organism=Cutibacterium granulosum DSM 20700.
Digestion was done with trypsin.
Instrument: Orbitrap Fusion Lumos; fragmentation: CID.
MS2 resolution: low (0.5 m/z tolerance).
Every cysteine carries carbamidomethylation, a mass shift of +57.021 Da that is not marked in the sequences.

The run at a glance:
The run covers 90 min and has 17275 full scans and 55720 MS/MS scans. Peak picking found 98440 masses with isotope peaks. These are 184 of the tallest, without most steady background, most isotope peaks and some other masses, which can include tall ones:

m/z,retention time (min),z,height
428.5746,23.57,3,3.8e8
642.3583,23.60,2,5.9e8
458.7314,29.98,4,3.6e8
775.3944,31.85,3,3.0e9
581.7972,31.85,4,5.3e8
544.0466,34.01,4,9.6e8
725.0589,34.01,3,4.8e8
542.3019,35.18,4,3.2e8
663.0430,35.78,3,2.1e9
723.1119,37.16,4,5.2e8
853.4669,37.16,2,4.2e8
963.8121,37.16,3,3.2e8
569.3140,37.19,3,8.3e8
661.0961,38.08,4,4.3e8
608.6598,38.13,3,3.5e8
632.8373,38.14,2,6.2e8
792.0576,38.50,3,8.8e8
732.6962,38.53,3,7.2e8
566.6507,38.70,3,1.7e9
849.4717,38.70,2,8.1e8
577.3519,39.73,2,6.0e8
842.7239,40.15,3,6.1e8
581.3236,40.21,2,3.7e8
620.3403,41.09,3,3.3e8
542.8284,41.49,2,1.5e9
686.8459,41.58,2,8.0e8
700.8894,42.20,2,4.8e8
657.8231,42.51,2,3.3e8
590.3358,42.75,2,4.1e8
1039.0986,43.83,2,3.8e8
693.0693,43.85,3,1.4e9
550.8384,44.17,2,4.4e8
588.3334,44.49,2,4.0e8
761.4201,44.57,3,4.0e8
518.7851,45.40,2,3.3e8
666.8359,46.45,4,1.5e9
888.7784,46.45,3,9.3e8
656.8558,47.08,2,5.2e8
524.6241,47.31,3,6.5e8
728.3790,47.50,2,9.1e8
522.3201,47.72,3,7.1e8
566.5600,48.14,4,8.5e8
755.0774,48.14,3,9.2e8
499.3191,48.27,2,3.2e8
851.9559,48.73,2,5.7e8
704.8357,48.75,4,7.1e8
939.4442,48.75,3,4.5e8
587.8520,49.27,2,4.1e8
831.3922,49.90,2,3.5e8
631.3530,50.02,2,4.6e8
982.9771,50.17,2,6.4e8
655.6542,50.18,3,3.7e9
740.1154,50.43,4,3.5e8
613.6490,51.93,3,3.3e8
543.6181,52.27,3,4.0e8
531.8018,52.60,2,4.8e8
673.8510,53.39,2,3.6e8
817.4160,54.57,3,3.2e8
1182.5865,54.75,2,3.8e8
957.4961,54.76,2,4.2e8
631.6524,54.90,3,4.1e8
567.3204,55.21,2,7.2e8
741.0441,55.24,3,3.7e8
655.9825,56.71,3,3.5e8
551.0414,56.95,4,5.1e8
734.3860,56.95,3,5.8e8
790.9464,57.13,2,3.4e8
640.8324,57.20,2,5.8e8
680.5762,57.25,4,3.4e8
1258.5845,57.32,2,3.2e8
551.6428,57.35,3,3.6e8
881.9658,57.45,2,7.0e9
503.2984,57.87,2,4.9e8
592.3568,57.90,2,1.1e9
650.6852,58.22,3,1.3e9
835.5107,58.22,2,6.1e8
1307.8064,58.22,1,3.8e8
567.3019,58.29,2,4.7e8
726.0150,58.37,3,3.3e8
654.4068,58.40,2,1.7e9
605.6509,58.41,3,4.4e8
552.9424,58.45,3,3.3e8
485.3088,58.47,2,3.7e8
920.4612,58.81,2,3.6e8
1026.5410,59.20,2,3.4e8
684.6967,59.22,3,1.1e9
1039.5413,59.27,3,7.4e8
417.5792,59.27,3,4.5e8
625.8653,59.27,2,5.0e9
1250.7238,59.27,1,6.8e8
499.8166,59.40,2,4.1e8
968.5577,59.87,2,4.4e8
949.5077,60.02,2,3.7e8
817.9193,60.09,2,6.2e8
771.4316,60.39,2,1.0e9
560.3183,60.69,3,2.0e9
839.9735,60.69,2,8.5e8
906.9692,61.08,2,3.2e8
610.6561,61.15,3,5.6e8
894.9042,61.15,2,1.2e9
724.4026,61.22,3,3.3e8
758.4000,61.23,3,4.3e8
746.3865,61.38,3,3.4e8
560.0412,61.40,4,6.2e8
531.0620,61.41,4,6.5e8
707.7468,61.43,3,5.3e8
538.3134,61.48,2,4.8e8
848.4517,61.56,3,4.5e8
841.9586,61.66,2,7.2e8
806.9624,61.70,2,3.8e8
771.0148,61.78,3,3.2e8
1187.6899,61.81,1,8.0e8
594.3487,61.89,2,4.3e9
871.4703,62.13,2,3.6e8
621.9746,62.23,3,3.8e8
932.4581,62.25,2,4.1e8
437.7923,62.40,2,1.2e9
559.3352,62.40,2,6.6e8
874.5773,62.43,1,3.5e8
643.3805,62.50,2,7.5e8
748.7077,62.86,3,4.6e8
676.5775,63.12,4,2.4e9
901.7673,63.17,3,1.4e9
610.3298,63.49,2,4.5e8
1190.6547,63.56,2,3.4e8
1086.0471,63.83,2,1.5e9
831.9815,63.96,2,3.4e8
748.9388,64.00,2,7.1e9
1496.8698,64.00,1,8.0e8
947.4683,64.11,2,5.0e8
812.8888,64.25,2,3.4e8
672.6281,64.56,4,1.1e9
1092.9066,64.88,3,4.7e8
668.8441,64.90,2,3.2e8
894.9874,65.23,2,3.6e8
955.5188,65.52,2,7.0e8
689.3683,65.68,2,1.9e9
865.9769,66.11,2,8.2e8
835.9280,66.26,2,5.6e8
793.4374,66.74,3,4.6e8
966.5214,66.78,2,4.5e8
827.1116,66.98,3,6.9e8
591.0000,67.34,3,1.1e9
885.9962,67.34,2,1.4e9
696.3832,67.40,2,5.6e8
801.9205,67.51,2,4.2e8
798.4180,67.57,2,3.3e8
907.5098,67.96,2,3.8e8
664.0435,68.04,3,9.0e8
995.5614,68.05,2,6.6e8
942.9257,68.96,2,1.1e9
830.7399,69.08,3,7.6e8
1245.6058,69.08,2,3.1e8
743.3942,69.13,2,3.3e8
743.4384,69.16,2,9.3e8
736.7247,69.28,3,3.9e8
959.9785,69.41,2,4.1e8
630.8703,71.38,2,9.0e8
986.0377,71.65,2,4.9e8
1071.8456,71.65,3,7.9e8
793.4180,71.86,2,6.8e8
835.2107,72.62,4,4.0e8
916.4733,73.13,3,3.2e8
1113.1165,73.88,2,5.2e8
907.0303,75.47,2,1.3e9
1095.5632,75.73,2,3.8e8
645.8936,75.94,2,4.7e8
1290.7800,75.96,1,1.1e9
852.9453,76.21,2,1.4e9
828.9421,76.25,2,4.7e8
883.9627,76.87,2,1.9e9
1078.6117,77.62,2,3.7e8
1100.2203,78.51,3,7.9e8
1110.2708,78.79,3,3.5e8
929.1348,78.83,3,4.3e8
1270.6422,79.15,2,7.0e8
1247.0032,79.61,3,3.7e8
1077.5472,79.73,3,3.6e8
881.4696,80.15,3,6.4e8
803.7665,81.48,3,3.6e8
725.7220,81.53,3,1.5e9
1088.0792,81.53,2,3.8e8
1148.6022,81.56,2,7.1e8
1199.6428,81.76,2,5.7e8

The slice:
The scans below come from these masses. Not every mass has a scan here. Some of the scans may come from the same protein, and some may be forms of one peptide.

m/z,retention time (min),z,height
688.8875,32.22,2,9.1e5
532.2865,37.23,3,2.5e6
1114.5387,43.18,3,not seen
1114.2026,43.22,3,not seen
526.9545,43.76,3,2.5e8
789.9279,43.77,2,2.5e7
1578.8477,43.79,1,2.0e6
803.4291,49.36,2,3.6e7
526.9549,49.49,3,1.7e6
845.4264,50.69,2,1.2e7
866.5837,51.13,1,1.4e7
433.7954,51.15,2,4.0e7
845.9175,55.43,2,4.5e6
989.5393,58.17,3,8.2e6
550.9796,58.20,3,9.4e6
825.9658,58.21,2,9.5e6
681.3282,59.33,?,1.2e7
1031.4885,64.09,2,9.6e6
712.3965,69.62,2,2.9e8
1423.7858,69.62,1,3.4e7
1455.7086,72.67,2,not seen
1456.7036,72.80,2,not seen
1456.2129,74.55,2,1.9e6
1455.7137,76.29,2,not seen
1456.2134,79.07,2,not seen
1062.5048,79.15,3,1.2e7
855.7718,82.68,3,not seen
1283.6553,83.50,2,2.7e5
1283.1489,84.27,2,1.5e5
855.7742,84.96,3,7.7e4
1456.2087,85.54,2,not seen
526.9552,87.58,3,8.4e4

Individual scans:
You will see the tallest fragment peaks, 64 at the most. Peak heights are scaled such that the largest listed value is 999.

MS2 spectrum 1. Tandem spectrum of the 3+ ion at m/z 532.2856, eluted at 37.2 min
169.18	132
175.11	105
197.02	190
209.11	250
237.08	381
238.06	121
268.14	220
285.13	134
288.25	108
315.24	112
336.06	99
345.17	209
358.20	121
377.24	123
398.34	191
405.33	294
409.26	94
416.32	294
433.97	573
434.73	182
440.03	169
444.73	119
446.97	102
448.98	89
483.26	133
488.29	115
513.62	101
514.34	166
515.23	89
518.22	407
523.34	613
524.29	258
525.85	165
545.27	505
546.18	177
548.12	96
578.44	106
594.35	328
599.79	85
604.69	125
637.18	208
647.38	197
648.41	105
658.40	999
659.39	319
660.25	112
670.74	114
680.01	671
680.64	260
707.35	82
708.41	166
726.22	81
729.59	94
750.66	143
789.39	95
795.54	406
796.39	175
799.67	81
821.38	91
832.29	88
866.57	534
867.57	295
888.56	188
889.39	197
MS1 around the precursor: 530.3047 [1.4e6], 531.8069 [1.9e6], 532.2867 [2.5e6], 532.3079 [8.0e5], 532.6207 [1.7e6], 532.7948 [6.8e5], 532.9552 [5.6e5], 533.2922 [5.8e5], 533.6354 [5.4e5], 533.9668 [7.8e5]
Candidate sequences:
#1 HVPIFITEAM[Oxidation]VGHK - very strong, 99%
Source protein: Small ribosomal subunit protein uS19 (rpsS, U1GDL4)
Fragment annotation: 209.11 (a2) | 237.08 (b2) | 444.73 (y8²⁺) | 578.44 (b10²⁺) | 594.35 (b5) | 658.40 (y6) | 659.39 (y6+i) | 680.01 (y12²⁺) | 707.35 (b6) | 729.59 (y13²⁺) | 888.56 (y8)

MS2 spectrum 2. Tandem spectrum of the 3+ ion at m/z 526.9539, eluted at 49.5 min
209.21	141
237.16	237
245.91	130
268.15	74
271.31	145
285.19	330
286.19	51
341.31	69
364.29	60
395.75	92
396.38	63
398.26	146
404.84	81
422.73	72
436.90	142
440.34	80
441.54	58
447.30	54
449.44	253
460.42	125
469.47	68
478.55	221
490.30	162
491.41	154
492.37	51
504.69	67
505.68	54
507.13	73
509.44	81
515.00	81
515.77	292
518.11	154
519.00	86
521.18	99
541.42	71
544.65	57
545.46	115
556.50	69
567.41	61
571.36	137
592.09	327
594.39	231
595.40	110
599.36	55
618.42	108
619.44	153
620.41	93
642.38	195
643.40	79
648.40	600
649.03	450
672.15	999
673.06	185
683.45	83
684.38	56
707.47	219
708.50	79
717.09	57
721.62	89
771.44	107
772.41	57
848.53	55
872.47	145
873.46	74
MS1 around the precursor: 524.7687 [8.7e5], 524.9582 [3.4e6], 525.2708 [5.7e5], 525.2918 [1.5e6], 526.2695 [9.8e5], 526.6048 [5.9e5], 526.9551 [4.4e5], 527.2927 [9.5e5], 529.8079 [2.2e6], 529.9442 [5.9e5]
Relative to scan 1, the neutral mass is about 16.00 Da lighter. Shared peaks include that scan's b2, b5 and b6. Shifted by that mass, divided by the ion's charge: that scan's y6 to 642.38, y8 to 872.47, y8²⁺ to 436.90, y12²⁺ to 672.15, y13²⁺ to 721.62.
Candidate sequences:
#1 HVPIFITEAMVGHK - very strong, 99%
Source protein: Small ribosomal subunit protein uS19 (rpsS, U1GDL4)
Fragment annotation: 209.21 (a2) | 237.16 (b2) | 341.31 (y3) | 395.75 (b7-H2O²⁺) | 404.84 (b7²⁺) | 436.90 (y8²⁺) | 440.34 (y4) | 447.30 (b4) | 460.42 (b8-H2O²⁺) | 469.47 (b8²⁺) | 521.18 (parent-H2O³⁺) | 571.36 (y5) | 594.39 (b5) | 595.40 (b5+i) | 642.38 (y6) | 643.40 (y6+i) | 648.40 (b12²⁺) | 672.15 (y12²⁺) | 707.47 (b6) | 708.50 (b6+i) | 717.09 (b13²⁺) | 721.62 (y13²⁺) | 771.44 (y7) | 772.41 (y7+i) | 872.47 (y8) | 873.46 (y8+i)

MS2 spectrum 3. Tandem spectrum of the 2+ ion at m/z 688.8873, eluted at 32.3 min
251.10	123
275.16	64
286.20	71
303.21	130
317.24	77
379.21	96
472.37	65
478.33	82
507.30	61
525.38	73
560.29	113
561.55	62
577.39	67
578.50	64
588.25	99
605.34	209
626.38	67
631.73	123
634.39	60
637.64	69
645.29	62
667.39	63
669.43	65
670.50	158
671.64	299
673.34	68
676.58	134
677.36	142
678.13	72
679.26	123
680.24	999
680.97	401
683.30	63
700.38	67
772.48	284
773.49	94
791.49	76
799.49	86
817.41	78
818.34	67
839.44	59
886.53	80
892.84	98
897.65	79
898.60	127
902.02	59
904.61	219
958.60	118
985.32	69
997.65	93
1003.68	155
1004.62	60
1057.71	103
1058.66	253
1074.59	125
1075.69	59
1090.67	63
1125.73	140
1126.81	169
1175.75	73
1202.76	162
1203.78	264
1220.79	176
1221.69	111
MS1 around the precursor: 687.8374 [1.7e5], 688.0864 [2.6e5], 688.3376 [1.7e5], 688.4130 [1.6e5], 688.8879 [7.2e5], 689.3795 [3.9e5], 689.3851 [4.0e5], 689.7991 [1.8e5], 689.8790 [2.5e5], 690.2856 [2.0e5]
Candidate sequences:
#1 RYVGEVLSVAQR - very strong, 99%
Source protein: Uncharacterized protein (L860_03635, A0A9X5LU56)
Fragment annotation: 286.20 (y2-NH3) | 303.21 (y2 or b2-NH3) | 560.29 (y5) | 577.39 (a5) | 588.25 (b5-NH3) | 605.34 (b5) | 673.34 (y6) | 680.24 (parent-H2O²⁺) | 772.48 (y7) | 773.49 (y7+i) | 799.49 (b7-H2O) | 817.41 (b7) | 886.53 (b8-H2O) | 904.61 (b8) | 958.60 (y9) | 1003.68 (b9) | 1004.62 (b9+i) | 1057.71 (y10) | 1074.59 (b10) | 1075.69 (b10+i) | 1202.76 (b11) | 1203.78 (y11-NH3) | 1220.79 (y11) | 1221.69 (y11+i)

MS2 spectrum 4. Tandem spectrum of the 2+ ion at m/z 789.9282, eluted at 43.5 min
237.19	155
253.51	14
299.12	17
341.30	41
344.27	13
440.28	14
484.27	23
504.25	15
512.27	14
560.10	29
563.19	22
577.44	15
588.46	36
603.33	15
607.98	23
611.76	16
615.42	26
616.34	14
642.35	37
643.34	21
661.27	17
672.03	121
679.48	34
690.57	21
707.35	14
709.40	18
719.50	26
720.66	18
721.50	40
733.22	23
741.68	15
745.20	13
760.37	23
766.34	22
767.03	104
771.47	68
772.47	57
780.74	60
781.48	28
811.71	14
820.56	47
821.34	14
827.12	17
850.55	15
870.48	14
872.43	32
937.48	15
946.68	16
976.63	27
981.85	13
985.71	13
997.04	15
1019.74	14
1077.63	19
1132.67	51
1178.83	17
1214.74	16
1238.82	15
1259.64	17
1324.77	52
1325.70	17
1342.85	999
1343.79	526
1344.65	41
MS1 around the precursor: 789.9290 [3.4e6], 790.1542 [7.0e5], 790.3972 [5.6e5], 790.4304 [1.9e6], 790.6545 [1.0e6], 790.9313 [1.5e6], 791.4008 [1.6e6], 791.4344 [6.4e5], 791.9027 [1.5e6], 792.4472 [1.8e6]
Same neutral mass as scan 2, at another charge, but 6 min earlier. The peaks in common include that scan's b2, y3, y6, y7, y8, y12²⁺ and y13²⁺.
Candidate sequences:
#1 HVPIFITEAMVGHK - very strong, 99%
Source protein: Small ribosomal subunit protein uS19 (rpsS, U1GDL4)
Fragment annotation: 237.19 (b2) | 341.30 (y3) | 642.35 (y6) | 643.34 (y6+i) | 672.03 (y12²⁺) | 679.48 (a6) | 721.50 (y13²⁺) | 771.47 (y7) | 872.43 (y8) | 1132.67 (y10) | 1324.77 (y12-H2O) | 1325.70 (y12-H2O+i) | 1342.85 (y12) | 1343.79 (y12+i)

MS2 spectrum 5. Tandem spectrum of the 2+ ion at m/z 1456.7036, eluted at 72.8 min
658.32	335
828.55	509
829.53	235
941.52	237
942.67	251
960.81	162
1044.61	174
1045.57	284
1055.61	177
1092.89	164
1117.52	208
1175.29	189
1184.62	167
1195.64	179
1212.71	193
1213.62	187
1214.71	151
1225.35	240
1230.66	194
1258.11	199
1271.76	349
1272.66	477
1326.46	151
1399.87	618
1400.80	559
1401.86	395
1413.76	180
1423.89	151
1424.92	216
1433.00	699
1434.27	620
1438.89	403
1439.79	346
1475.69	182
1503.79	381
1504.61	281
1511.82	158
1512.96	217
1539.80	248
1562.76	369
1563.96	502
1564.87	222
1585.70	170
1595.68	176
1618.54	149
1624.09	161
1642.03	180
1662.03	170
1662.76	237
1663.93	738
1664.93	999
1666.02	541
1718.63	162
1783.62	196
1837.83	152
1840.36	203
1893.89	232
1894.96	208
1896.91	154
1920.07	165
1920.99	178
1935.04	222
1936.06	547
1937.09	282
Candidate sequences:
#1 FNAN[Deamidated]IDTEAGTITYGASENIGIAVDTPR picked at isotope +1 - weak, 45%
#2 FN[Deamidated]ANIDTEAGTITYGASENIGIAVDTPR picked at isotope +1 - very weak, 35%
Source protein: Dihydrolipoamide acyltransferase (L860_08340, A0A9X5R0G5)
Fragment annotation for the first candidate: 658.32 (b6-H2O or y6) | 828.55 (y8) | 829.53 (y8+i) | 941.52 (y9) | 1055.61 (y10) | 1117.52 (b11-H2O) | 1184.62 (y11) | 1230.66 (b12-H2O) | 1271.76 (y12) | 1399.87 (y14) | 1400.80 (y14+i) | 1562.76 (y15) | 1663.93 (y16) | 1935.04 (y19)

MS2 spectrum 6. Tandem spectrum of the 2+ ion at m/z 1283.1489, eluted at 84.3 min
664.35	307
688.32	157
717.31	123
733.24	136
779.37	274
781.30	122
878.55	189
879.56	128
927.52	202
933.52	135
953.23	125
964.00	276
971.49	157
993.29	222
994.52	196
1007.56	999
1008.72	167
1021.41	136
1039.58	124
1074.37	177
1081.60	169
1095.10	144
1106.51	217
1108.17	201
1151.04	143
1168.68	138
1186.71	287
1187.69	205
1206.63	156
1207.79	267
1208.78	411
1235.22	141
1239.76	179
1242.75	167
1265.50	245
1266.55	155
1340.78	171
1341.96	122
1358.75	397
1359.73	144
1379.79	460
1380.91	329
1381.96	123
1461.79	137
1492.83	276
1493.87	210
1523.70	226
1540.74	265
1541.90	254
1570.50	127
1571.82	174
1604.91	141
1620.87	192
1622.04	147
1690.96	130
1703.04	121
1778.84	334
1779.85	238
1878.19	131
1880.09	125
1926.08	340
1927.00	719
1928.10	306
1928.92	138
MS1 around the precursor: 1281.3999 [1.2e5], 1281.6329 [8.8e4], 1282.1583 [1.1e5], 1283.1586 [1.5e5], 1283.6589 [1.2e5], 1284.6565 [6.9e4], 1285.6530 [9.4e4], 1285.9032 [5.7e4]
Candidate sequences:
#1 MVESLQVSAQLTATVEVDMTAVSR - strong, 90%
Source protein: Dihydrolipoamide acyltransferase (L860_08340, A0A9X5R0G5)
Fragment annotation: 664.35 (y6) | 688.32 (b6) | 779.37 (y7) | 878.55 (y8) | 879.56 (y8+i) | 927.52 (b9-H2O) | 1007.56 (y9) | 1008.72 (y9+i) | 1106.51 (y10) | 1168.68 (b11-H2O) | 1186.71 (b11) | 1187.69 (b11+i) | 1207.79 (y11) | 1208.78 (y23-H2O²⁺) | 1340.78 (b13-H2O) | 1341.96 (b13-H2O+i) | 1358.75 (b13) | 1359.73 (b13+i) | 1379.79 (y13) | 1380.91 (y13+i) | 1492.83 (y14) | 1493.87 (y14+i) | 1540.74 (b15-H2O) | 1541.90 (b15-H2O+i) | 1620.87 (y15) | 1622.04 (y15+i) | 1778.84 (y17) | 1779.85 (y17+i) | 1878.19 (y18)

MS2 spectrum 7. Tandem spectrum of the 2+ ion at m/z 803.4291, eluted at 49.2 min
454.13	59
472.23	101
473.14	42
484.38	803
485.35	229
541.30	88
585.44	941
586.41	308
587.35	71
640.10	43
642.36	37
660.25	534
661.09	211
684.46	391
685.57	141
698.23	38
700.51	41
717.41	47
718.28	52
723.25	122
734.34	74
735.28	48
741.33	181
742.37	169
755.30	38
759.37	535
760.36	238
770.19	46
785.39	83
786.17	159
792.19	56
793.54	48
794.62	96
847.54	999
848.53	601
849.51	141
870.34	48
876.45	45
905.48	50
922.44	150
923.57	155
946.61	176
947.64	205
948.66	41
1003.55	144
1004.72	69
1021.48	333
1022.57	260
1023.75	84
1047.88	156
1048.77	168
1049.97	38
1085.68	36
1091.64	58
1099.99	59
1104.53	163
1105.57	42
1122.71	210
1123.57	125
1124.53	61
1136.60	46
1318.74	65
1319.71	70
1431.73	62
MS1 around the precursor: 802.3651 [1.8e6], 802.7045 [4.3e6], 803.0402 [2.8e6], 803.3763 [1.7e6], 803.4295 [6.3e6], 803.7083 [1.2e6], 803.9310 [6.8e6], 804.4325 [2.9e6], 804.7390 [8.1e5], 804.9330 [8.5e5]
Candidate sequences:
#1 ATDPSSTVYVTPLVR - very strong, 99%
Source protein: Dihydrolipoamide acyltransferase (L860_08340, A0A9X5R0G5)
Fragment annotation: 454.13 (b5-H2O) | 472.23 (b5) | 473.14 (b5+i) | 484.38 (y4) | 485.35 (y4+i) | 541.30 (b6-H2O) | 585.44 (y5) | 586.41 (y5+i) | 642.36 (b7-H2O) | 660.25 (b7) | 661.09 (b7+i) | 684.46 (y6) | 685.57 (y6+i) | 717.41 (y13²⁺) | 741.33 (b8-H2O) | 759.37 (b8) | 760.36 (b8+i) | 794.62 (parent-H2O²⁺) | 847.54 (y7) | 848.53 (y7+i) | 922.44 (b9) | 946.61 (y8) | 1003.55 (b10-H2O) | 1004.72 (b10-H2O+i) | 1021.48 (b10) | 1022.57 (b10+i) | 1104.53 (b11-H2O) | 1122.71 (b11) | 1123.57 (b11+i) | 1318.74 (y12) | 1431.73 (b14)

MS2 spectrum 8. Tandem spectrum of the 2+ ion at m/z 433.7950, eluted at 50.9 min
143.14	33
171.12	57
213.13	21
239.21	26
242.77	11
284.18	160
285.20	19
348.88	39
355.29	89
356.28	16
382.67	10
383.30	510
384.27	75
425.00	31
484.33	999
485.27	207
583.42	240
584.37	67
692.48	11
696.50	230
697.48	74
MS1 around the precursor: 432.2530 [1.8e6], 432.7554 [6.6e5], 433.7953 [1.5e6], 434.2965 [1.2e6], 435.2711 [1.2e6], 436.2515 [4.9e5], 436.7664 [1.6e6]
Candidate sequences:
#1 GLLVPVIR - very strong, 99%
Source protein: Dihydrolipoamide acyltransferase (L860_08340, A0A9X5R0G5)
Fragment annotation: 143.14 (a2) | 171.12 (b2) | 284.18 (b3) | 348.88 (y6²⁺) | 355.29 (a4) | 383.30 (b4) | 384.27 (b4+i) | 425.00 (parent-H2O²⁺) | 484.33 (y4) | 485.27 (y4+i) | 583.42 (y5) | 584.37 (y5+i) | 692.48 (b7) | 696.50 (y6) | 697.48 (y6+i)

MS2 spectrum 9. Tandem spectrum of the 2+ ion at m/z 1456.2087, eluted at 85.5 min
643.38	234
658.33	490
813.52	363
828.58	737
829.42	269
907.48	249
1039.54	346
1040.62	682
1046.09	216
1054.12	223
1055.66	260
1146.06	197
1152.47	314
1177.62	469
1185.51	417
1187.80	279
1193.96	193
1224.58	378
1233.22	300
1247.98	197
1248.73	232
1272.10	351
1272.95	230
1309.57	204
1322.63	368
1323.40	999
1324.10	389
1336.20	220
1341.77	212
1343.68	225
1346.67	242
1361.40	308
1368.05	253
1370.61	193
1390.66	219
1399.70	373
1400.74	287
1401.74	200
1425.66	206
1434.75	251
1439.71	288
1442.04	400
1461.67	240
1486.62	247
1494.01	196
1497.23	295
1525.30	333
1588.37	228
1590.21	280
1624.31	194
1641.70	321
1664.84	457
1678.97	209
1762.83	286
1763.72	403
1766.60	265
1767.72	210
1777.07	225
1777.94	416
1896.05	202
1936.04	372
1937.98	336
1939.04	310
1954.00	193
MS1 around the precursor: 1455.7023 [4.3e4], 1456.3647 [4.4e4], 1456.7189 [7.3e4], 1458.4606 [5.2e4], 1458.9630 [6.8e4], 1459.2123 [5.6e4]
Candidate sequences:
#1 FNANIDTEAGTITYGASEN[Deamidated]IGIAVDTPR - moderate, 80%
Source protein: Dihydrolipoamide acyltransferase (L860_08340, A0A9X5R0G5), if the peptide is right
Fragment annotation: 658.33 (y6 or b6-NH3) | 828.58 (y8) | 829.42 (y8+i) | 1039.54 (y10-NH3) | 1185.51 (y11) | 1233.22 (y24²⁺) | 1343.68 (y13) | 1400.74 (y14) | 1401.74 (y14+i) | 1664.84 (y16) | 1777.94 (y17) | 1936.04 (y19)

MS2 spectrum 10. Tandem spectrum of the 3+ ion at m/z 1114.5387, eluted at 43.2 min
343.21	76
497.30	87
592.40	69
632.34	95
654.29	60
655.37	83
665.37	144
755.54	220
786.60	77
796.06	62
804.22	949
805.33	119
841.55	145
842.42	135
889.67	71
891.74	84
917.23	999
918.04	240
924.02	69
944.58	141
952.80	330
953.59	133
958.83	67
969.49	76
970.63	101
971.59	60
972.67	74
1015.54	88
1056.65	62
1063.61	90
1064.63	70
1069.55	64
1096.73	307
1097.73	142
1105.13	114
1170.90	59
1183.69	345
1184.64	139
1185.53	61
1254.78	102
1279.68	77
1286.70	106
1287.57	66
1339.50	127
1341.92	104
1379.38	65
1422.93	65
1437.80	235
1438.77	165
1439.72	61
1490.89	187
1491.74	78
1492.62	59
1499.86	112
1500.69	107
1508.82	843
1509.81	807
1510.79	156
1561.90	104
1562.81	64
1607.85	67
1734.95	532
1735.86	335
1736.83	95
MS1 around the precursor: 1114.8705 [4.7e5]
Candidate sequences:
#1 QEAPAPAPEATSESAAPEPPASAPAASATNEVAPR picked at isotope +1 - very strong, 99%
Source protein: Dihydrolipoamide acyltransferase (L860_08340, A0A9X5R0G5)
Fragment annotation: 497.30 (b5) | 592.40 (y12²⁺) | 665.37 (b7) | 755.54 (y16²⁺) | 786.60 (y7) | 804.22 (y17²⁺) | 917.23 (y19²⁺) | 944.58 (y9) | 952.80 (y20²⁺) | 1015.54 (y10) | 1063.61 (b11) | 1064.63 (b11+i) | 1069.55 (y11-NH3) | 1183.69 (y12) | 1184.64 (y12+i) | 1254.78 (y13) | 1279.68 (b13) | 1341.92 (y14) | 1422.93 (y30²⁺) | 1437.80 (b15) | 1438.77 (b15+i) | 1490.89 (b32-H2O²⁺ or b16-H2O) | 1499.86 (b32²⁺) | 1508.82 (b16) | 1509.81 (y16) | 1510.79 (y16+i) | 1734.95 (b18)

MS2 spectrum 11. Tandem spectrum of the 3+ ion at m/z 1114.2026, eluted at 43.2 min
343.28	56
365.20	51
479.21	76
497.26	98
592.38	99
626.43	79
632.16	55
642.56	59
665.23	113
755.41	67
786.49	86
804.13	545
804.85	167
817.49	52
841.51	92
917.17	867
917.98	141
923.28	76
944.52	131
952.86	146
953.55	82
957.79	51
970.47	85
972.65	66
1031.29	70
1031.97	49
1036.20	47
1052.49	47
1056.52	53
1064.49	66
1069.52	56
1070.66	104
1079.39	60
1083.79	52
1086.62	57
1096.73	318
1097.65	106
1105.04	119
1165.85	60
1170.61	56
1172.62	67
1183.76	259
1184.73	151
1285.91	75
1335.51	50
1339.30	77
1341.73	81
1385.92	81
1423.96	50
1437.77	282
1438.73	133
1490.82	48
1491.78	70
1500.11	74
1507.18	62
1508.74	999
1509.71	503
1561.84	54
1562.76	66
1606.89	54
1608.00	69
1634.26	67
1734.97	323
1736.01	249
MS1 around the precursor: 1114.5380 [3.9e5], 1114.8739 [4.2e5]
Candidate sequences:
#1 QEAPAPAPEATSESAAPEPPASAPAASATNEVAPR - strong, 90%
Source protein: Dihydrolipoamide acyltransferase (L860_08340, A0A9X5R0G5)
Fragment annotation: 343.28 (y3) | 479.21 (b5-H2O) | 497.26 (b5) | 592.38 (y12²⁺) | 665.23 (b7) | 786.49 (y7) | 804.13 (y17²⁺) | 917.17 (y19²⁺) | 944.52 (y9) | 952.86 (y20²⁺) | 1069.52 (y11-NH3) | 1070.66 (b23-H2O²⁺) | 1086.62 (y11) | 1183.76 (y12) | 1184.73 (y12+i) | 1341.73 (y14) | 1385.92 (b30²⁺) | 1437.77 (b15) | 1438.73 (b15+i) | 1500.11 (b32²⁺) | 1508.74 (b16) | 1734.97 (b18)

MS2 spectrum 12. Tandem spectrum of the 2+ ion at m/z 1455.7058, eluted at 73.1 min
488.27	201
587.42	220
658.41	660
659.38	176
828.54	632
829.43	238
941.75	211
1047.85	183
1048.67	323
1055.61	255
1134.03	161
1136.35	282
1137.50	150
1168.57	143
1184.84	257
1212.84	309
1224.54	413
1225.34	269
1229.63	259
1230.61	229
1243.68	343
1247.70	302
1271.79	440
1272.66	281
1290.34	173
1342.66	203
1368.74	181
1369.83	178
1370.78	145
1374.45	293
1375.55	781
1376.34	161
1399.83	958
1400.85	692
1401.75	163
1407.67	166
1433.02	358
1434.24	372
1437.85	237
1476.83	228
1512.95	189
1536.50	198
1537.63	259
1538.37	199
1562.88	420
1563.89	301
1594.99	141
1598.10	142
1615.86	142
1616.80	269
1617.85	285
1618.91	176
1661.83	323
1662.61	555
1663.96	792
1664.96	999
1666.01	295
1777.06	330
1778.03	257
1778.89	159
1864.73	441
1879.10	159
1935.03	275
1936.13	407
Candidate sequences:
#1 FNANIDTEAGTITYGASENIGIAVDTPR - very strong, 99%
Source protein: Dihydrolipoamide acyltransferase (L860_08340, A0A9X5R0G5)
Fragment annotation: 488.27 (y4) | 587.42 (y5) | 658.41 (y6) | 659.38 (y6+i) | 828.54 (y8) | 829.43 (y8+i) | 941.75 (y9) | 1055.61 (y10) | 1184.84 (y11) | 1229.63 (b12-H2O) | 1247.70 (b12) | 1271.79 (y12) | 1272.66 (y12+i) | 1342.66 (y13) | 1399.83 (y14) | 1400.85 (y14+i) | 1562.88 (y15) | 1563.89 (y15+i) | 1663.96 (y16) | 1664.96 (y16+i) | 1777.06 (y17) | 1778.03 (y17+i) | 1935.03 (y19) | 1936.13 (y19+i)

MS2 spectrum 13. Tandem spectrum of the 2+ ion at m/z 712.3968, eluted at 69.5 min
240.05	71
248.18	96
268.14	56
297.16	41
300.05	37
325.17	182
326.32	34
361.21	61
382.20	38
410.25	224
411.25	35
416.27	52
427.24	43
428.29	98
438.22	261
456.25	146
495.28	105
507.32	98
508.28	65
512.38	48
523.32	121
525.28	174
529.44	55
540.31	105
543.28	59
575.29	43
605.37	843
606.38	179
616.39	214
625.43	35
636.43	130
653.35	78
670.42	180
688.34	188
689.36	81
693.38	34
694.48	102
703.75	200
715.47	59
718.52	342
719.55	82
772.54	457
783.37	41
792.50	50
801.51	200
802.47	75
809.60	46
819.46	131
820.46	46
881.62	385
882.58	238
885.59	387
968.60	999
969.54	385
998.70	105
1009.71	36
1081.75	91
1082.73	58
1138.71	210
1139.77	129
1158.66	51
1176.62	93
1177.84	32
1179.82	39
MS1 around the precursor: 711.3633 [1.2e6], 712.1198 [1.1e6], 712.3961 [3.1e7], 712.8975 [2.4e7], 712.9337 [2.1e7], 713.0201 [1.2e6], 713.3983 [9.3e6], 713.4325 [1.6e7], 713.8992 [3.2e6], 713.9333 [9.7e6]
Candidate sequences:
#1 EGVGLSYLPFITK - very strong, 99%
Source protein: Dihydrolipoamide acyltransferase (L860_08340, A0A9X5R0G5)
Fragment annotation: 248.18 (y2) | 268.14 (b3-H2O) | 325.17 (b4-H2O) | 361.21 (y3) | 428.29 (a5) | 438.22 (b5-H2O) | 456.25 (b5) | 525.28 (b6-H2O) | 543.28 (b6) | 605.37 (y5) | 606.38 (y5+i) | 688.34 (b7-H2O) | 689.36 (b7-H2O+i) | 703.75 (parent-H2O²⁺) | 718.52 (y6) | 719.55 (y6+i) | 801.51 (b8-H2O) | 819.46 (b8) | 820.46 (b8+i) | 881.62 (y7) | 882.58 (y7+i) | 968.60 (y8) | 969.54 (y8+i) | 1081.75 (y9) | 1082.73 (y9+i) | 1138.71 (y10) | 1139.77 (y10+i) | 1158.66 (b11-H2O) | 1176.62 (b11)

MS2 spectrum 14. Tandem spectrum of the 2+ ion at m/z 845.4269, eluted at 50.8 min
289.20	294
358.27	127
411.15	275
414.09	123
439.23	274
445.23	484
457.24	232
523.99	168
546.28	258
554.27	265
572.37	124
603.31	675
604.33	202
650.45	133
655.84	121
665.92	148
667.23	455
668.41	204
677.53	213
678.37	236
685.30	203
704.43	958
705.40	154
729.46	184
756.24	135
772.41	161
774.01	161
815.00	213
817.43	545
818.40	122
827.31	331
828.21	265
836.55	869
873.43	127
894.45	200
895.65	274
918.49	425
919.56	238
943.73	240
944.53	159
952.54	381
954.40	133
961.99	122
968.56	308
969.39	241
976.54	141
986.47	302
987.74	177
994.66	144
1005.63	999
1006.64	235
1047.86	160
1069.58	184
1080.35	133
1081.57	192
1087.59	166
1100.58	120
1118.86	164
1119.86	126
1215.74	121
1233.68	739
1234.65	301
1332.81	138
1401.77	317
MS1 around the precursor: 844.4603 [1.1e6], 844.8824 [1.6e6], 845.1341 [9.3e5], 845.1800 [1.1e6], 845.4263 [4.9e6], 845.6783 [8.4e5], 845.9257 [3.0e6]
Candidate sequences:
#1 ENNVDLSTLTGTGVGGR - very strong, 99%
Source protein: Dihydrolipoamide acyltransferase (L860_08340, A0A9X5R0G5)
Fragment annotation: 289.20 (y3) | 358.27 (b3) | 439.23 (b4-H2O) | 445.23 (y5) | 457.24 (b4) | 546.28 (y6) | 554.27 (b5-H2O) | 572.37 (b5) | 603.31 (y7) | 604.33 (y7+i) | 667.23 (b6-H2O or y14²⁺) | 685.30 (b6) | 704.43 (y8) | 705.40 (y8+i) | 772.41 (b7) | 817.43 (y9) | 818.40 (y9+i) | 836.55 (parent-H2O²⁺) | 873.43 (b8) | 918.49 (y10) | 919.56 (y10+i) | 986.47 (b9) | 1005.63 (y11) | 1006.64 (y11+i) | 1069.58 (b10-H2O) | 1087.59 (b10) | 1100.58 (y12-H2O) | 1233.68 (y13) | 1234.65 (y13+i) | 1332.81 (y14) | 1401.77 (b14)

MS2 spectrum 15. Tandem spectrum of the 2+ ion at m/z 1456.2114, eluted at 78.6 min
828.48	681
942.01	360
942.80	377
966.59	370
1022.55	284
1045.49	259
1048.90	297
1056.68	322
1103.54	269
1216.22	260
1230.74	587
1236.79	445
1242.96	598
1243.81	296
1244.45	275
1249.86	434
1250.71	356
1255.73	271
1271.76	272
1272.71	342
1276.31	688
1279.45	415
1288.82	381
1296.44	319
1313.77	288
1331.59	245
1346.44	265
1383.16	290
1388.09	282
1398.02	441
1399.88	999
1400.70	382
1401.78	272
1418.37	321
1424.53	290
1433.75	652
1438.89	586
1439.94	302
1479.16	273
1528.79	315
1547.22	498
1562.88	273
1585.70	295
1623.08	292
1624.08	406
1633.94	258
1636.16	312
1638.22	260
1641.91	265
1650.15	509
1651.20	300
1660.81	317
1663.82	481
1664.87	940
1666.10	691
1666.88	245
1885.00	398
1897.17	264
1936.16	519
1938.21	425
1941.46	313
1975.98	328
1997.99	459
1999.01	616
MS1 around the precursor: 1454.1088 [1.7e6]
Candidate sequences:
#1 FNANIDTEAGTITYGASEN[Deamidated]IGIAVDTPR - weak, 55%
#2 FNANIDTEAGTITYGASENIGIAVDTPR picked at isotope +1 - very weak, 10%
#3 FNAN[Deamidated]IDTEAGTITYGASENIGIAVDTPR - very weak, 5%
#4 FN[Deamidated]ANIDTEAGTITYGASENIGIAVDTPR - very weak, 5%
Source protein: Dihydrolipoamide acyltransferase (L860_08340, A0A9X5R0G5), if the peptide is right
Fragment annotation for the first candidate: 828.48 (y8) | 1056.68 (y10) | 1255.73 (y12-NH3) | 1272.71 (y12) | 1331.59 (b13-NH3) | 1383.16 (y27²⁺) | 1400.70 (y14) | 1401.78 (y14+i) | 1664.87 (y16) | 1936.16 (y19)

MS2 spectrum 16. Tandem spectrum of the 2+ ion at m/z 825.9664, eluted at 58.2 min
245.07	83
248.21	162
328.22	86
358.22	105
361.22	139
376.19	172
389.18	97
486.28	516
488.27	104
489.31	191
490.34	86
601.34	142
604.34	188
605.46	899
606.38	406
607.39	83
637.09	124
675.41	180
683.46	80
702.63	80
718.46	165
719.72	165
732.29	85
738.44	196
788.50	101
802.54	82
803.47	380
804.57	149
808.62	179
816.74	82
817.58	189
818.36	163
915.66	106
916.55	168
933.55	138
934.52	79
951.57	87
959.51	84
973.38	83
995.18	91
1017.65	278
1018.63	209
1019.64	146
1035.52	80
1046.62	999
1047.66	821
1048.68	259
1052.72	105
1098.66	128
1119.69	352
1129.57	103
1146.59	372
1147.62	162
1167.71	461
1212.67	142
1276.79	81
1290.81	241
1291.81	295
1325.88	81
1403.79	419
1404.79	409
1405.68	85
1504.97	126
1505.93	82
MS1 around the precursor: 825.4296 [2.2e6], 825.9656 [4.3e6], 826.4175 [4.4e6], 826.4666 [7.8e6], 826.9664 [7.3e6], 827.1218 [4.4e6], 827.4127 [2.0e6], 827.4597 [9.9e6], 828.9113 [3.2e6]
Against scan 13, this peptide measures about 227.14 Da heavier. The peaks in common include that scan's y2, y3, y5 and y6. Moved by the same mass: that scan's b5 to 683.46 (b7 here), b8 to 1046.62 (b10 here), b11 to 1403.79 (b13 here).
Candidate sequences:
#1 AREGVGLSYLPFITK - strong, 90%
Source protein: Dihydrolipoamide acyltransferase (L860_08340, A0A9X5R0G5)
Fragment annotation: 248.21 (y2) | 361.22 (y3) | 605.46 (y5) | 606.38 (y5+i) | 683.46 (b7) | 702.63 (b13²⁺) | 718.46 (y6) | 915.66 (b9-H2O) | 916.55 (b9-NH3) | 933.55 (b9) | 934.52 (b9+i) | 951.57 (y8-NH3) | 1046.62 (b10) | 1047.66 (b10+i) | 1276.79 (y12-H2O) | 1290.81 (b12) | 1403.79 (b13) | 1404.79 (b13+i) | 1504.97 (b14) | 1505.93 (b14+i)

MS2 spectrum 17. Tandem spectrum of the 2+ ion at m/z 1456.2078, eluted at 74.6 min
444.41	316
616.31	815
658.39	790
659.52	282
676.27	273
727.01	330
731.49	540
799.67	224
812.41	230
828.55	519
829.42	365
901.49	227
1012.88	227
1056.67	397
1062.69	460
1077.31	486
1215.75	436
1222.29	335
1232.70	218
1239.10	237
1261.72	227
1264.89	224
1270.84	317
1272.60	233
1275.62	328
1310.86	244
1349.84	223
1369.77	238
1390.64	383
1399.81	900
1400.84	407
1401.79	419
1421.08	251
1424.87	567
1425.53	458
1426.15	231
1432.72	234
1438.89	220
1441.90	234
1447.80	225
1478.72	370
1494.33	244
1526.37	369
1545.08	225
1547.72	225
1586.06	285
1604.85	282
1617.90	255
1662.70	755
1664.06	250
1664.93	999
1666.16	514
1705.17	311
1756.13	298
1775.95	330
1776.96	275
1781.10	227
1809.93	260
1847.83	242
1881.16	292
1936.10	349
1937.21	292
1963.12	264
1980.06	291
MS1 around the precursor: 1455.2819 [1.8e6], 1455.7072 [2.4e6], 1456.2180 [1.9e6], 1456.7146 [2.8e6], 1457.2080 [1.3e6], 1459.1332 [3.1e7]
Candidate sequences:
#1 FNANIDTEAGTITYGASEN[Deamidated]IGIAVDTPR - very weak, 25%
Source protein: Dihydrolipoamide acyltransferase (L860_08340, A0A9X5R0G5), if the peptide is right
Fragment annotation: 658.39 (y6 or b6-NH3) | 828.55 (y8) | 1056.67 (y10) | 1272.60 (y12) | 1400.84 (y14) | 1401.79 (y14+i) | 1664.93 (y16) | 1936.10 (y19) | 1937.21 (y19+i)

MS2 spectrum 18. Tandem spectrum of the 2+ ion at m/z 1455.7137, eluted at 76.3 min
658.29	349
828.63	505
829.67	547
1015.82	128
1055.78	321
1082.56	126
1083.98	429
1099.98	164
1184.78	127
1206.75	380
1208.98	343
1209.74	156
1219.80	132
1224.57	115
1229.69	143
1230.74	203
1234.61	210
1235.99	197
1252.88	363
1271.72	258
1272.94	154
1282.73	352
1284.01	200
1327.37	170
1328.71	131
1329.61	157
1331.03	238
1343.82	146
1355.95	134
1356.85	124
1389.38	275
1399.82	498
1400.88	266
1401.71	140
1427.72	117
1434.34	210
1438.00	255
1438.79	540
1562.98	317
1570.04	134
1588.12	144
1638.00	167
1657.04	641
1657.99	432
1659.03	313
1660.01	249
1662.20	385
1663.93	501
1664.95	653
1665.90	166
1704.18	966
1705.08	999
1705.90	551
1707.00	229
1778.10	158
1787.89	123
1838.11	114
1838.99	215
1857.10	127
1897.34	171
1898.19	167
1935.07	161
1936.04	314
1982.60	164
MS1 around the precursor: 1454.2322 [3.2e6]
The same precursor as scan 12, but 3 min later. Shared peaks include scan 12's y8, y10, y11, y12, y14, y15, y16 and y19.
Candidate sequences:
#1 FNANIDTEAGTITYGASENIGIAVDTPR - strong, 90%
Source protein: Dihydrolipoamide acyltransferase (L860_08340, A0A9X5R0G5)
Fragment annotation: 658.29 (y6) | 828.63 (y8) | 1055.78 (y10) | 1184.78 (y11) | 1219.80 (a12) | 1229.69 (b12-H2O) | 1230.74 (b12-NH3) | 1271.72 (y12) | 1399.82 (y14) | 1400.88 (y14+i) | 1562.98 (y15) | 1663.93 (y16) | 1838.99 (b18-NH3) | 1935.07 (y19)

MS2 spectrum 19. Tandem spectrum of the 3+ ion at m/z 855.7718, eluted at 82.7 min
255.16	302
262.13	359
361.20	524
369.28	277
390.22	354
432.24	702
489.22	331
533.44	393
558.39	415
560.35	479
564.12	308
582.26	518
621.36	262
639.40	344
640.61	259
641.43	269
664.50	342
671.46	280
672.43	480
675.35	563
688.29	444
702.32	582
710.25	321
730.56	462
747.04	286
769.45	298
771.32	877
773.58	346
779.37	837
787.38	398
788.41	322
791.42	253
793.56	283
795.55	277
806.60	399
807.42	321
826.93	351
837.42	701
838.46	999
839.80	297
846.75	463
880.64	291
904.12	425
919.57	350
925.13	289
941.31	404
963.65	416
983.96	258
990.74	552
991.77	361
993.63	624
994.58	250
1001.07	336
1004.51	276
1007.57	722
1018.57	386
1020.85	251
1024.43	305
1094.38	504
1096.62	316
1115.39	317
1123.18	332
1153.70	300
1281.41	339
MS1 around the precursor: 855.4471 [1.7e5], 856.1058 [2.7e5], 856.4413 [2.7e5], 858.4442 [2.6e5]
Same neutral mass as scan 6, in a different charge state, but 2 min earlier. The peaks in common include that scan's b6, y7 and y9.
Candidate sequences:
#1 MVESLQVSAQLTATVEVDMTAVSR - very strong, 99%
Source protein: Dihydrolipoamide acyltransferase (L860_08340, A0A9X5R0G5)
Fragment annotation: 262.13 (y2) | 361.20 (y3) | 432.24 (y4) | 533.44 (y5) | 560.35 (b5) | 688.29 (b6) | 730.56 (b14²⁺) | 747.04 (y14²⁺) | 769.45 (b7-H2O) | 779.37 (y7) | 787.38 (b7) | 846.75 (y16²⁺) | 1007.57 (y9)

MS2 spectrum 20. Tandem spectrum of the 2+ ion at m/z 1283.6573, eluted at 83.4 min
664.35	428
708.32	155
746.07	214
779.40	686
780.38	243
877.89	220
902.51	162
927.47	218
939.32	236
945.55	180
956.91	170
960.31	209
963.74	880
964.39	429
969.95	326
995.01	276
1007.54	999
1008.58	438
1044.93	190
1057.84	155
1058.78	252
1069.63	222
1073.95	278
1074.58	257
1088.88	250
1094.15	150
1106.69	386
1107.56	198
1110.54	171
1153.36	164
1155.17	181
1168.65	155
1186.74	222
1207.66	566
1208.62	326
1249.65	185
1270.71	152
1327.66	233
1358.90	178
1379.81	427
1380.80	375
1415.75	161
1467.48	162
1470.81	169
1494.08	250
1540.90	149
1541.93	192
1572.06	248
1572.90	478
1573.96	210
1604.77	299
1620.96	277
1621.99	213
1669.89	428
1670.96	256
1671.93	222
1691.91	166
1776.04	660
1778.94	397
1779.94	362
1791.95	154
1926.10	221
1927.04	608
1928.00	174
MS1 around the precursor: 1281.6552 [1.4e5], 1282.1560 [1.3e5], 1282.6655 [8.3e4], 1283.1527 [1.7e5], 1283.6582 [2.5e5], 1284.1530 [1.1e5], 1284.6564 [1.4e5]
Candidate sequences:
#1 MVESLQVSAQLTATVEVDMTAVSR picked at isotope +1 - strong, 90%
Source protein: Dihydrolipoamide acyltransferase (L860_08340, A0A9X5R0G5)
Fragment annotation: 664.35 (y6) | 779.40 (y7) | 780.38 (y7+i) | 927.47 (b9-H2O) | 945.55 (b9) | 1007.54 (y9) | 1008.58 (y9+i) | 1106.69 (y10) | 1107.56 (y10+i) | 1168.65 (b11-H2O) | 1186.74 (b11) | 1207.66 (y11) | 1208.62 (y11+i) | 1270.71 (b12-NH3) | 1358.90 (b13) | 1379.81 (y13) | 1380.80 (y13+i) | 1540.90 (b15-H2O) | 1541.93 (b15-NH3) | 1620.96 (y15) | 1621.99 (y15+i) | 1669.89 (b16-H2O) | 1670.96 (b16-H2O+i) | 1691.91 (y16) | 1778.94 (y17) | 1779.94 (y17+i)

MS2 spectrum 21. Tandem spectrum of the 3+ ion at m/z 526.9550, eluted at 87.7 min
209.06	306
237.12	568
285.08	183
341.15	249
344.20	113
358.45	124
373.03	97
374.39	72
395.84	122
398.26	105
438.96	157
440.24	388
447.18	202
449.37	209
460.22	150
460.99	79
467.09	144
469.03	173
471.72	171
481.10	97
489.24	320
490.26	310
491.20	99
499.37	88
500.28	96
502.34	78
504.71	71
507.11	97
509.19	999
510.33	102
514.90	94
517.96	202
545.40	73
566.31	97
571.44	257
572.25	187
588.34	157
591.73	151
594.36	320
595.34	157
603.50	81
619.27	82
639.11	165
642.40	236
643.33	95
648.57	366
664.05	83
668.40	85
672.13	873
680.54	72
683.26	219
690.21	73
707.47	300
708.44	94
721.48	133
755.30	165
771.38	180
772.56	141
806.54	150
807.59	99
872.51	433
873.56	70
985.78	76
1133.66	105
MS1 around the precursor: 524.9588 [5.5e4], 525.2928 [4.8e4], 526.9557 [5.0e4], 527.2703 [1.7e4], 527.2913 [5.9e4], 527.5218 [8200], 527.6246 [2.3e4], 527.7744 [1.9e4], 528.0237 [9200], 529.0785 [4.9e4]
Same neutral mass as scan 4, at another charge, but 44 min later. Recurring here: scan 4's b2, y3, y6, y7, y8, y12²⁺ and y13²⁺.
Candidate sequences:
#1 HVPIFITEAMVGHK - very strong, 99%
Source protein: Small ribosomal subunit protein uS19 (rpsS, U1GDL4)
Fragment annotation: 209.06 (a2) | 237.12 (b2) | 341.15 (y3) | 395.84 (b7-H2O²⁺) | 440.24 (y4) | 447.18 (b4) | 460.22 (b8-H2O²⁺) | 504.71 (b9²⁺) | 566.31 (a5) | 571.44 (y5) | 594.36 (b5) | 595.34 (b5+i) | 642.40 (y6) | 643.33 (y6+i) | 648.57 (b12²⁺) | 672.13 (y12²⁺) | 707.47 (b6) | 708.44 (b6+i) | 721.48 (y13²⁺) | 771.38 (y7) | 872.51 (y8) | 873.56 (y8+i)

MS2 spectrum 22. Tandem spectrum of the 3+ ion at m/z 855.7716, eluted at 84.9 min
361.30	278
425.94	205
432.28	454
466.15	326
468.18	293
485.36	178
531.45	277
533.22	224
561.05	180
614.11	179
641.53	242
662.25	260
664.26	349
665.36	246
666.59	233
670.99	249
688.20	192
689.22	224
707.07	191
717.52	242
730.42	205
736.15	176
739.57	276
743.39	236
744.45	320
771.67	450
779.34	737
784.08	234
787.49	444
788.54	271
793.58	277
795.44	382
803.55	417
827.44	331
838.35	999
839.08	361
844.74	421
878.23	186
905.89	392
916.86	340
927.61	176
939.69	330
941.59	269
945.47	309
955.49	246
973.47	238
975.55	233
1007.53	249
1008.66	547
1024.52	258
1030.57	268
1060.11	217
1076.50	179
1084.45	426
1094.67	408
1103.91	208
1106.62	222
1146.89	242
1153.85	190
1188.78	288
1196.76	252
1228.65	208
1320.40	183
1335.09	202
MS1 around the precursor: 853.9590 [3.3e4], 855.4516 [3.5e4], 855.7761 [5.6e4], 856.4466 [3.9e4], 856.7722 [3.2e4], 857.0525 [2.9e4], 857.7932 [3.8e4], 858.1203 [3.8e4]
The same precursor as scan 19, but 2 min later. Shared peaks include that scan's b6, b7, b14²⁺, y3, y4, y5, y7 and y9.
Candidate sequences:
#1 MVESLQVSAQLTATVEVDMTAVSR - very strong, 99%
Source protein: Dihydrolipoamide acyltransferase (L860_08340, A0A9X5R0G5)
Fragment annotation: 361.30 (y3) | 432.28 (y4) | 533.22 (y5) | 664.26 (y6) | 670.99 (b13-H2O²⁺) | 688.20 (b6) | 730.42 (b14²⁺) | 779.34 (y7) | 787.49 (b7) | 788.54 (b7+i) | 844.74 (b16²⁺) | 878.23 (y8) | 939.69 (y18²⁺) | 945.47 (b9) | 1007.53 (y9) | 1060.11 (y20²⁺) | 1103.91 (y21²⁺) | 1106.62 (y10)

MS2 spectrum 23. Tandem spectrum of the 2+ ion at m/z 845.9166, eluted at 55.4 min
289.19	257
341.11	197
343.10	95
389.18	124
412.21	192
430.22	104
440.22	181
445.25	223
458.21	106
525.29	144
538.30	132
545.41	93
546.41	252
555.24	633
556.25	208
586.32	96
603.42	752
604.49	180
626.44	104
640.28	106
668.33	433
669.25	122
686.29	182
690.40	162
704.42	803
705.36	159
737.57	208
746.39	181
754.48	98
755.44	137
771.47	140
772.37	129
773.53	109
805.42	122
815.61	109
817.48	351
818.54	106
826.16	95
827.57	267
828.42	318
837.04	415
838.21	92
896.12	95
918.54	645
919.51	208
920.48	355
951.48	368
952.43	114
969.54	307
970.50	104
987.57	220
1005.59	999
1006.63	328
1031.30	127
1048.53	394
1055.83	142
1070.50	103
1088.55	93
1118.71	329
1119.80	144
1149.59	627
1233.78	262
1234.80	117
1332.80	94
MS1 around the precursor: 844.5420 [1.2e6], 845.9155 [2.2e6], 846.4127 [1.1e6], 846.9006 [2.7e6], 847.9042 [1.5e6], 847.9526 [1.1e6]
Compared with scan 14, this peptide measures about 0.98 Da heavier. Shared peaks include scan 14's y6, y7, y8, y9, y10, y11, y13 and y14.
Candidate sequences:
#1 EN[Deamidated]NVDLSTLTGTGVGGR - weak, 50%
#2 ENN[Deamidated]VDLSTLTGTGVGGR - weak, 45%
Source protein: Dihydrolipoamide acyltransferase (L860_08340, A0A9X5R0G5)
Fragment annotation for the first candidate: 289.19 (y3) | 341.11 (b3-H2O) | 430.22 (a4) | 440.22 (b4-H2O) | 445.25 (y5) | 458.21 (b4) | 546.41 (y6) | 555.24 (b5-H2O) | 586.32 (y7-NH3) | 603.42 (y7) | 604.49 (y7+i) | 668.33 (b6-H2O) | 686.29 (b6) | 704.42 (y8) | 705.36 (y8+i) | 755.44 (b7-H2O) | 817.48 (y9) | 818.54 (y9+i) | 837.04 (parent-H2O²⁺) | 918.54 (y10) | 919.51 (y10+i) | 969.54 (b9-H2O) | 987.57 (b9 or y11-H2O) | 1005.59 (y11) | 1006.63 (y11+i) | 1070.50 (b10-H2O) | 1088.55 (b10) | 1118.71 (y12) | 1119.80 (y12+i) | 1233.78 (y13) | 1234.80 (y13+i) | 1332.80 (y14)

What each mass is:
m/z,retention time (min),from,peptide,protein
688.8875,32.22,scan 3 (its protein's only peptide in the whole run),RYVGEVLSVAQR,Uncharacterized protein (A0A9X5LU56) (rests on one peptide)
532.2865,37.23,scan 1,HVPIFITEAM[Oxidation]VGHK,rpsS
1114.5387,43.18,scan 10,QEAPAPAPEATSESAAPEPPASAPAASATNEVAPR picked at isotope +1,Dihydrolipoamide acyltransferase (A0A9X5R0G5)
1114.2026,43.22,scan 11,QEAPAPAPEATSESAAPEPPASAPAASATNEVAPR,Dihydrolipoamide acyltransferase (A0A9X5R0G5)
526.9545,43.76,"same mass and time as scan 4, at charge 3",HVPIFITEAMVGHK,rpsS
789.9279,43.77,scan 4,HVPIFITEAMVGHK,rpsS
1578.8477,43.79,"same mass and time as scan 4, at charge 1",HVPIFITEAMVGHK,rpsS
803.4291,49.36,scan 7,ATDPSSTVYVTPLVR,Dihydrolipoamide acyltransferase (A0A9X5R0G5)
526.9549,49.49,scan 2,HVPIFITEAMVGHK,rpsS
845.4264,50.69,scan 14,ENNVDLSTLTGTGVGGR,Dihydrolipoamide acyltransferase (A0A9X5R0G5)
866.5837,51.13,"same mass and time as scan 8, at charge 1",GLLVPVIR,Dihydrolipoamide acyltransferase (A0A9X5R0G5)
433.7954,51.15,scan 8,GLLVPVIR,Dihydrolipoamide acyltransferase (A0A9X5R0G5)
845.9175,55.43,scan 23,EN[Deamidated]NVDLSTLTGTGVGGR (site uncertain),Dihydrolipoamide acyltransferase (A0A9X5R0G5)
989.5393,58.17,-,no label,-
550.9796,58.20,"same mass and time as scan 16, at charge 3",AREGVGLSYLPFITK,Dihydrolipoamide acyltransferase (A0A9X5R0G5)
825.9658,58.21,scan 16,AREGVGLSYLPFITK,Dihydrolipoamide acyltransferase (A0A9X5R0G5)
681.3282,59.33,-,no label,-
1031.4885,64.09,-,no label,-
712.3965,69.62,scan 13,EGVGLSYLPFITK,Dihydrolipoamide acyltransferase (A0A9X5R0G5)
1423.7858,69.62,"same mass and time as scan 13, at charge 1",EGVGLSYLPFITK,Dihydrolipoamide acyltransferase (A0A9X5R0G5)
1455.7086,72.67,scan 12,FNANIDTEAGTITYGASENIGIAVDTPR,Dihydrolipoamide acyltransferase (A0A9X5R0G5)
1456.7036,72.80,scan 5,FNAN[Deamidated]IDTEAGTITYGASENIGIAVDTPR picked at isotope +1 (uncertain),Dihydrolipoamide acyltransferase (A0A9X5R0G5)
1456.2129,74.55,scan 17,FNANIDTEAGTITYGASEN[Deamidated]IGIAVDTPR (only a guess),"Dihydrolipoamide acyltransferase (A0A9X5R0G5), if the peptide is right"
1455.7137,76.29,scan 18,FNANIDTEAGTITYGASENIGIAVDTPR,Dihydrolipoamide acyltransferase (A0A9X5R0G5)
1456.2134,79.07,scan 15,FNANIDTEAGTITYGASEN[Deamidated]IGIAVDTPR (uncertain),"Dihydrolipoamide acyltransferase (A0A9X5R0G5), if the peptide is right"
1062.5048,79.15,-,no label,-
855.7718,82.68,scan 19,MVESLQVSAQLTATVEVDMTAVSR,Dihydrolipoamide acyltransferase (A0A9X5R0G5)
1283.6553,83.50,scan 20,MVESLQVSAQLTATVEVDMTAVSR picked at isotope +1,Dihydrolipoamide acyltransferase (A0A9X5R0G5)
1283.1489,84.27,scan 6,MVESLQVSAQLTATVEVDMTAVSR,Dihydrolipoamide acyltransferase (A0A9X5R0G5)
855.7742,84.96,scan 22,MVESLQVSAQLTATVEVDMTAVSR,Dihydrolipoamide acyltransferase (A0A9X5R0G5)
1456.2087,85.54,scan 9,FNANIDTEAGTITYGASEN[Deamidated]IGIAVDTPR (uncertain),"Dihydrolipoamide acyltransferase (A0A9X5R0G5), if the peptide is right"
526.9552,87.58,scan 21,HVPIFITEAMVGHK,rpsS

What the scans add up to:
- Scans 5, 6, 7, 8, 10, 11, 12, 13, 14, 16, 18, 19, 20, 22 and 23: 8 peptides of Dihydrolipoamide acyltransferase (L860_08340, A0A9X5R0G5). These scans cover residues 49-98, 103-119, 186-209, 220-234 and 246-281 of its 405 residues. Scans 9, 15 and 17 may belong here too.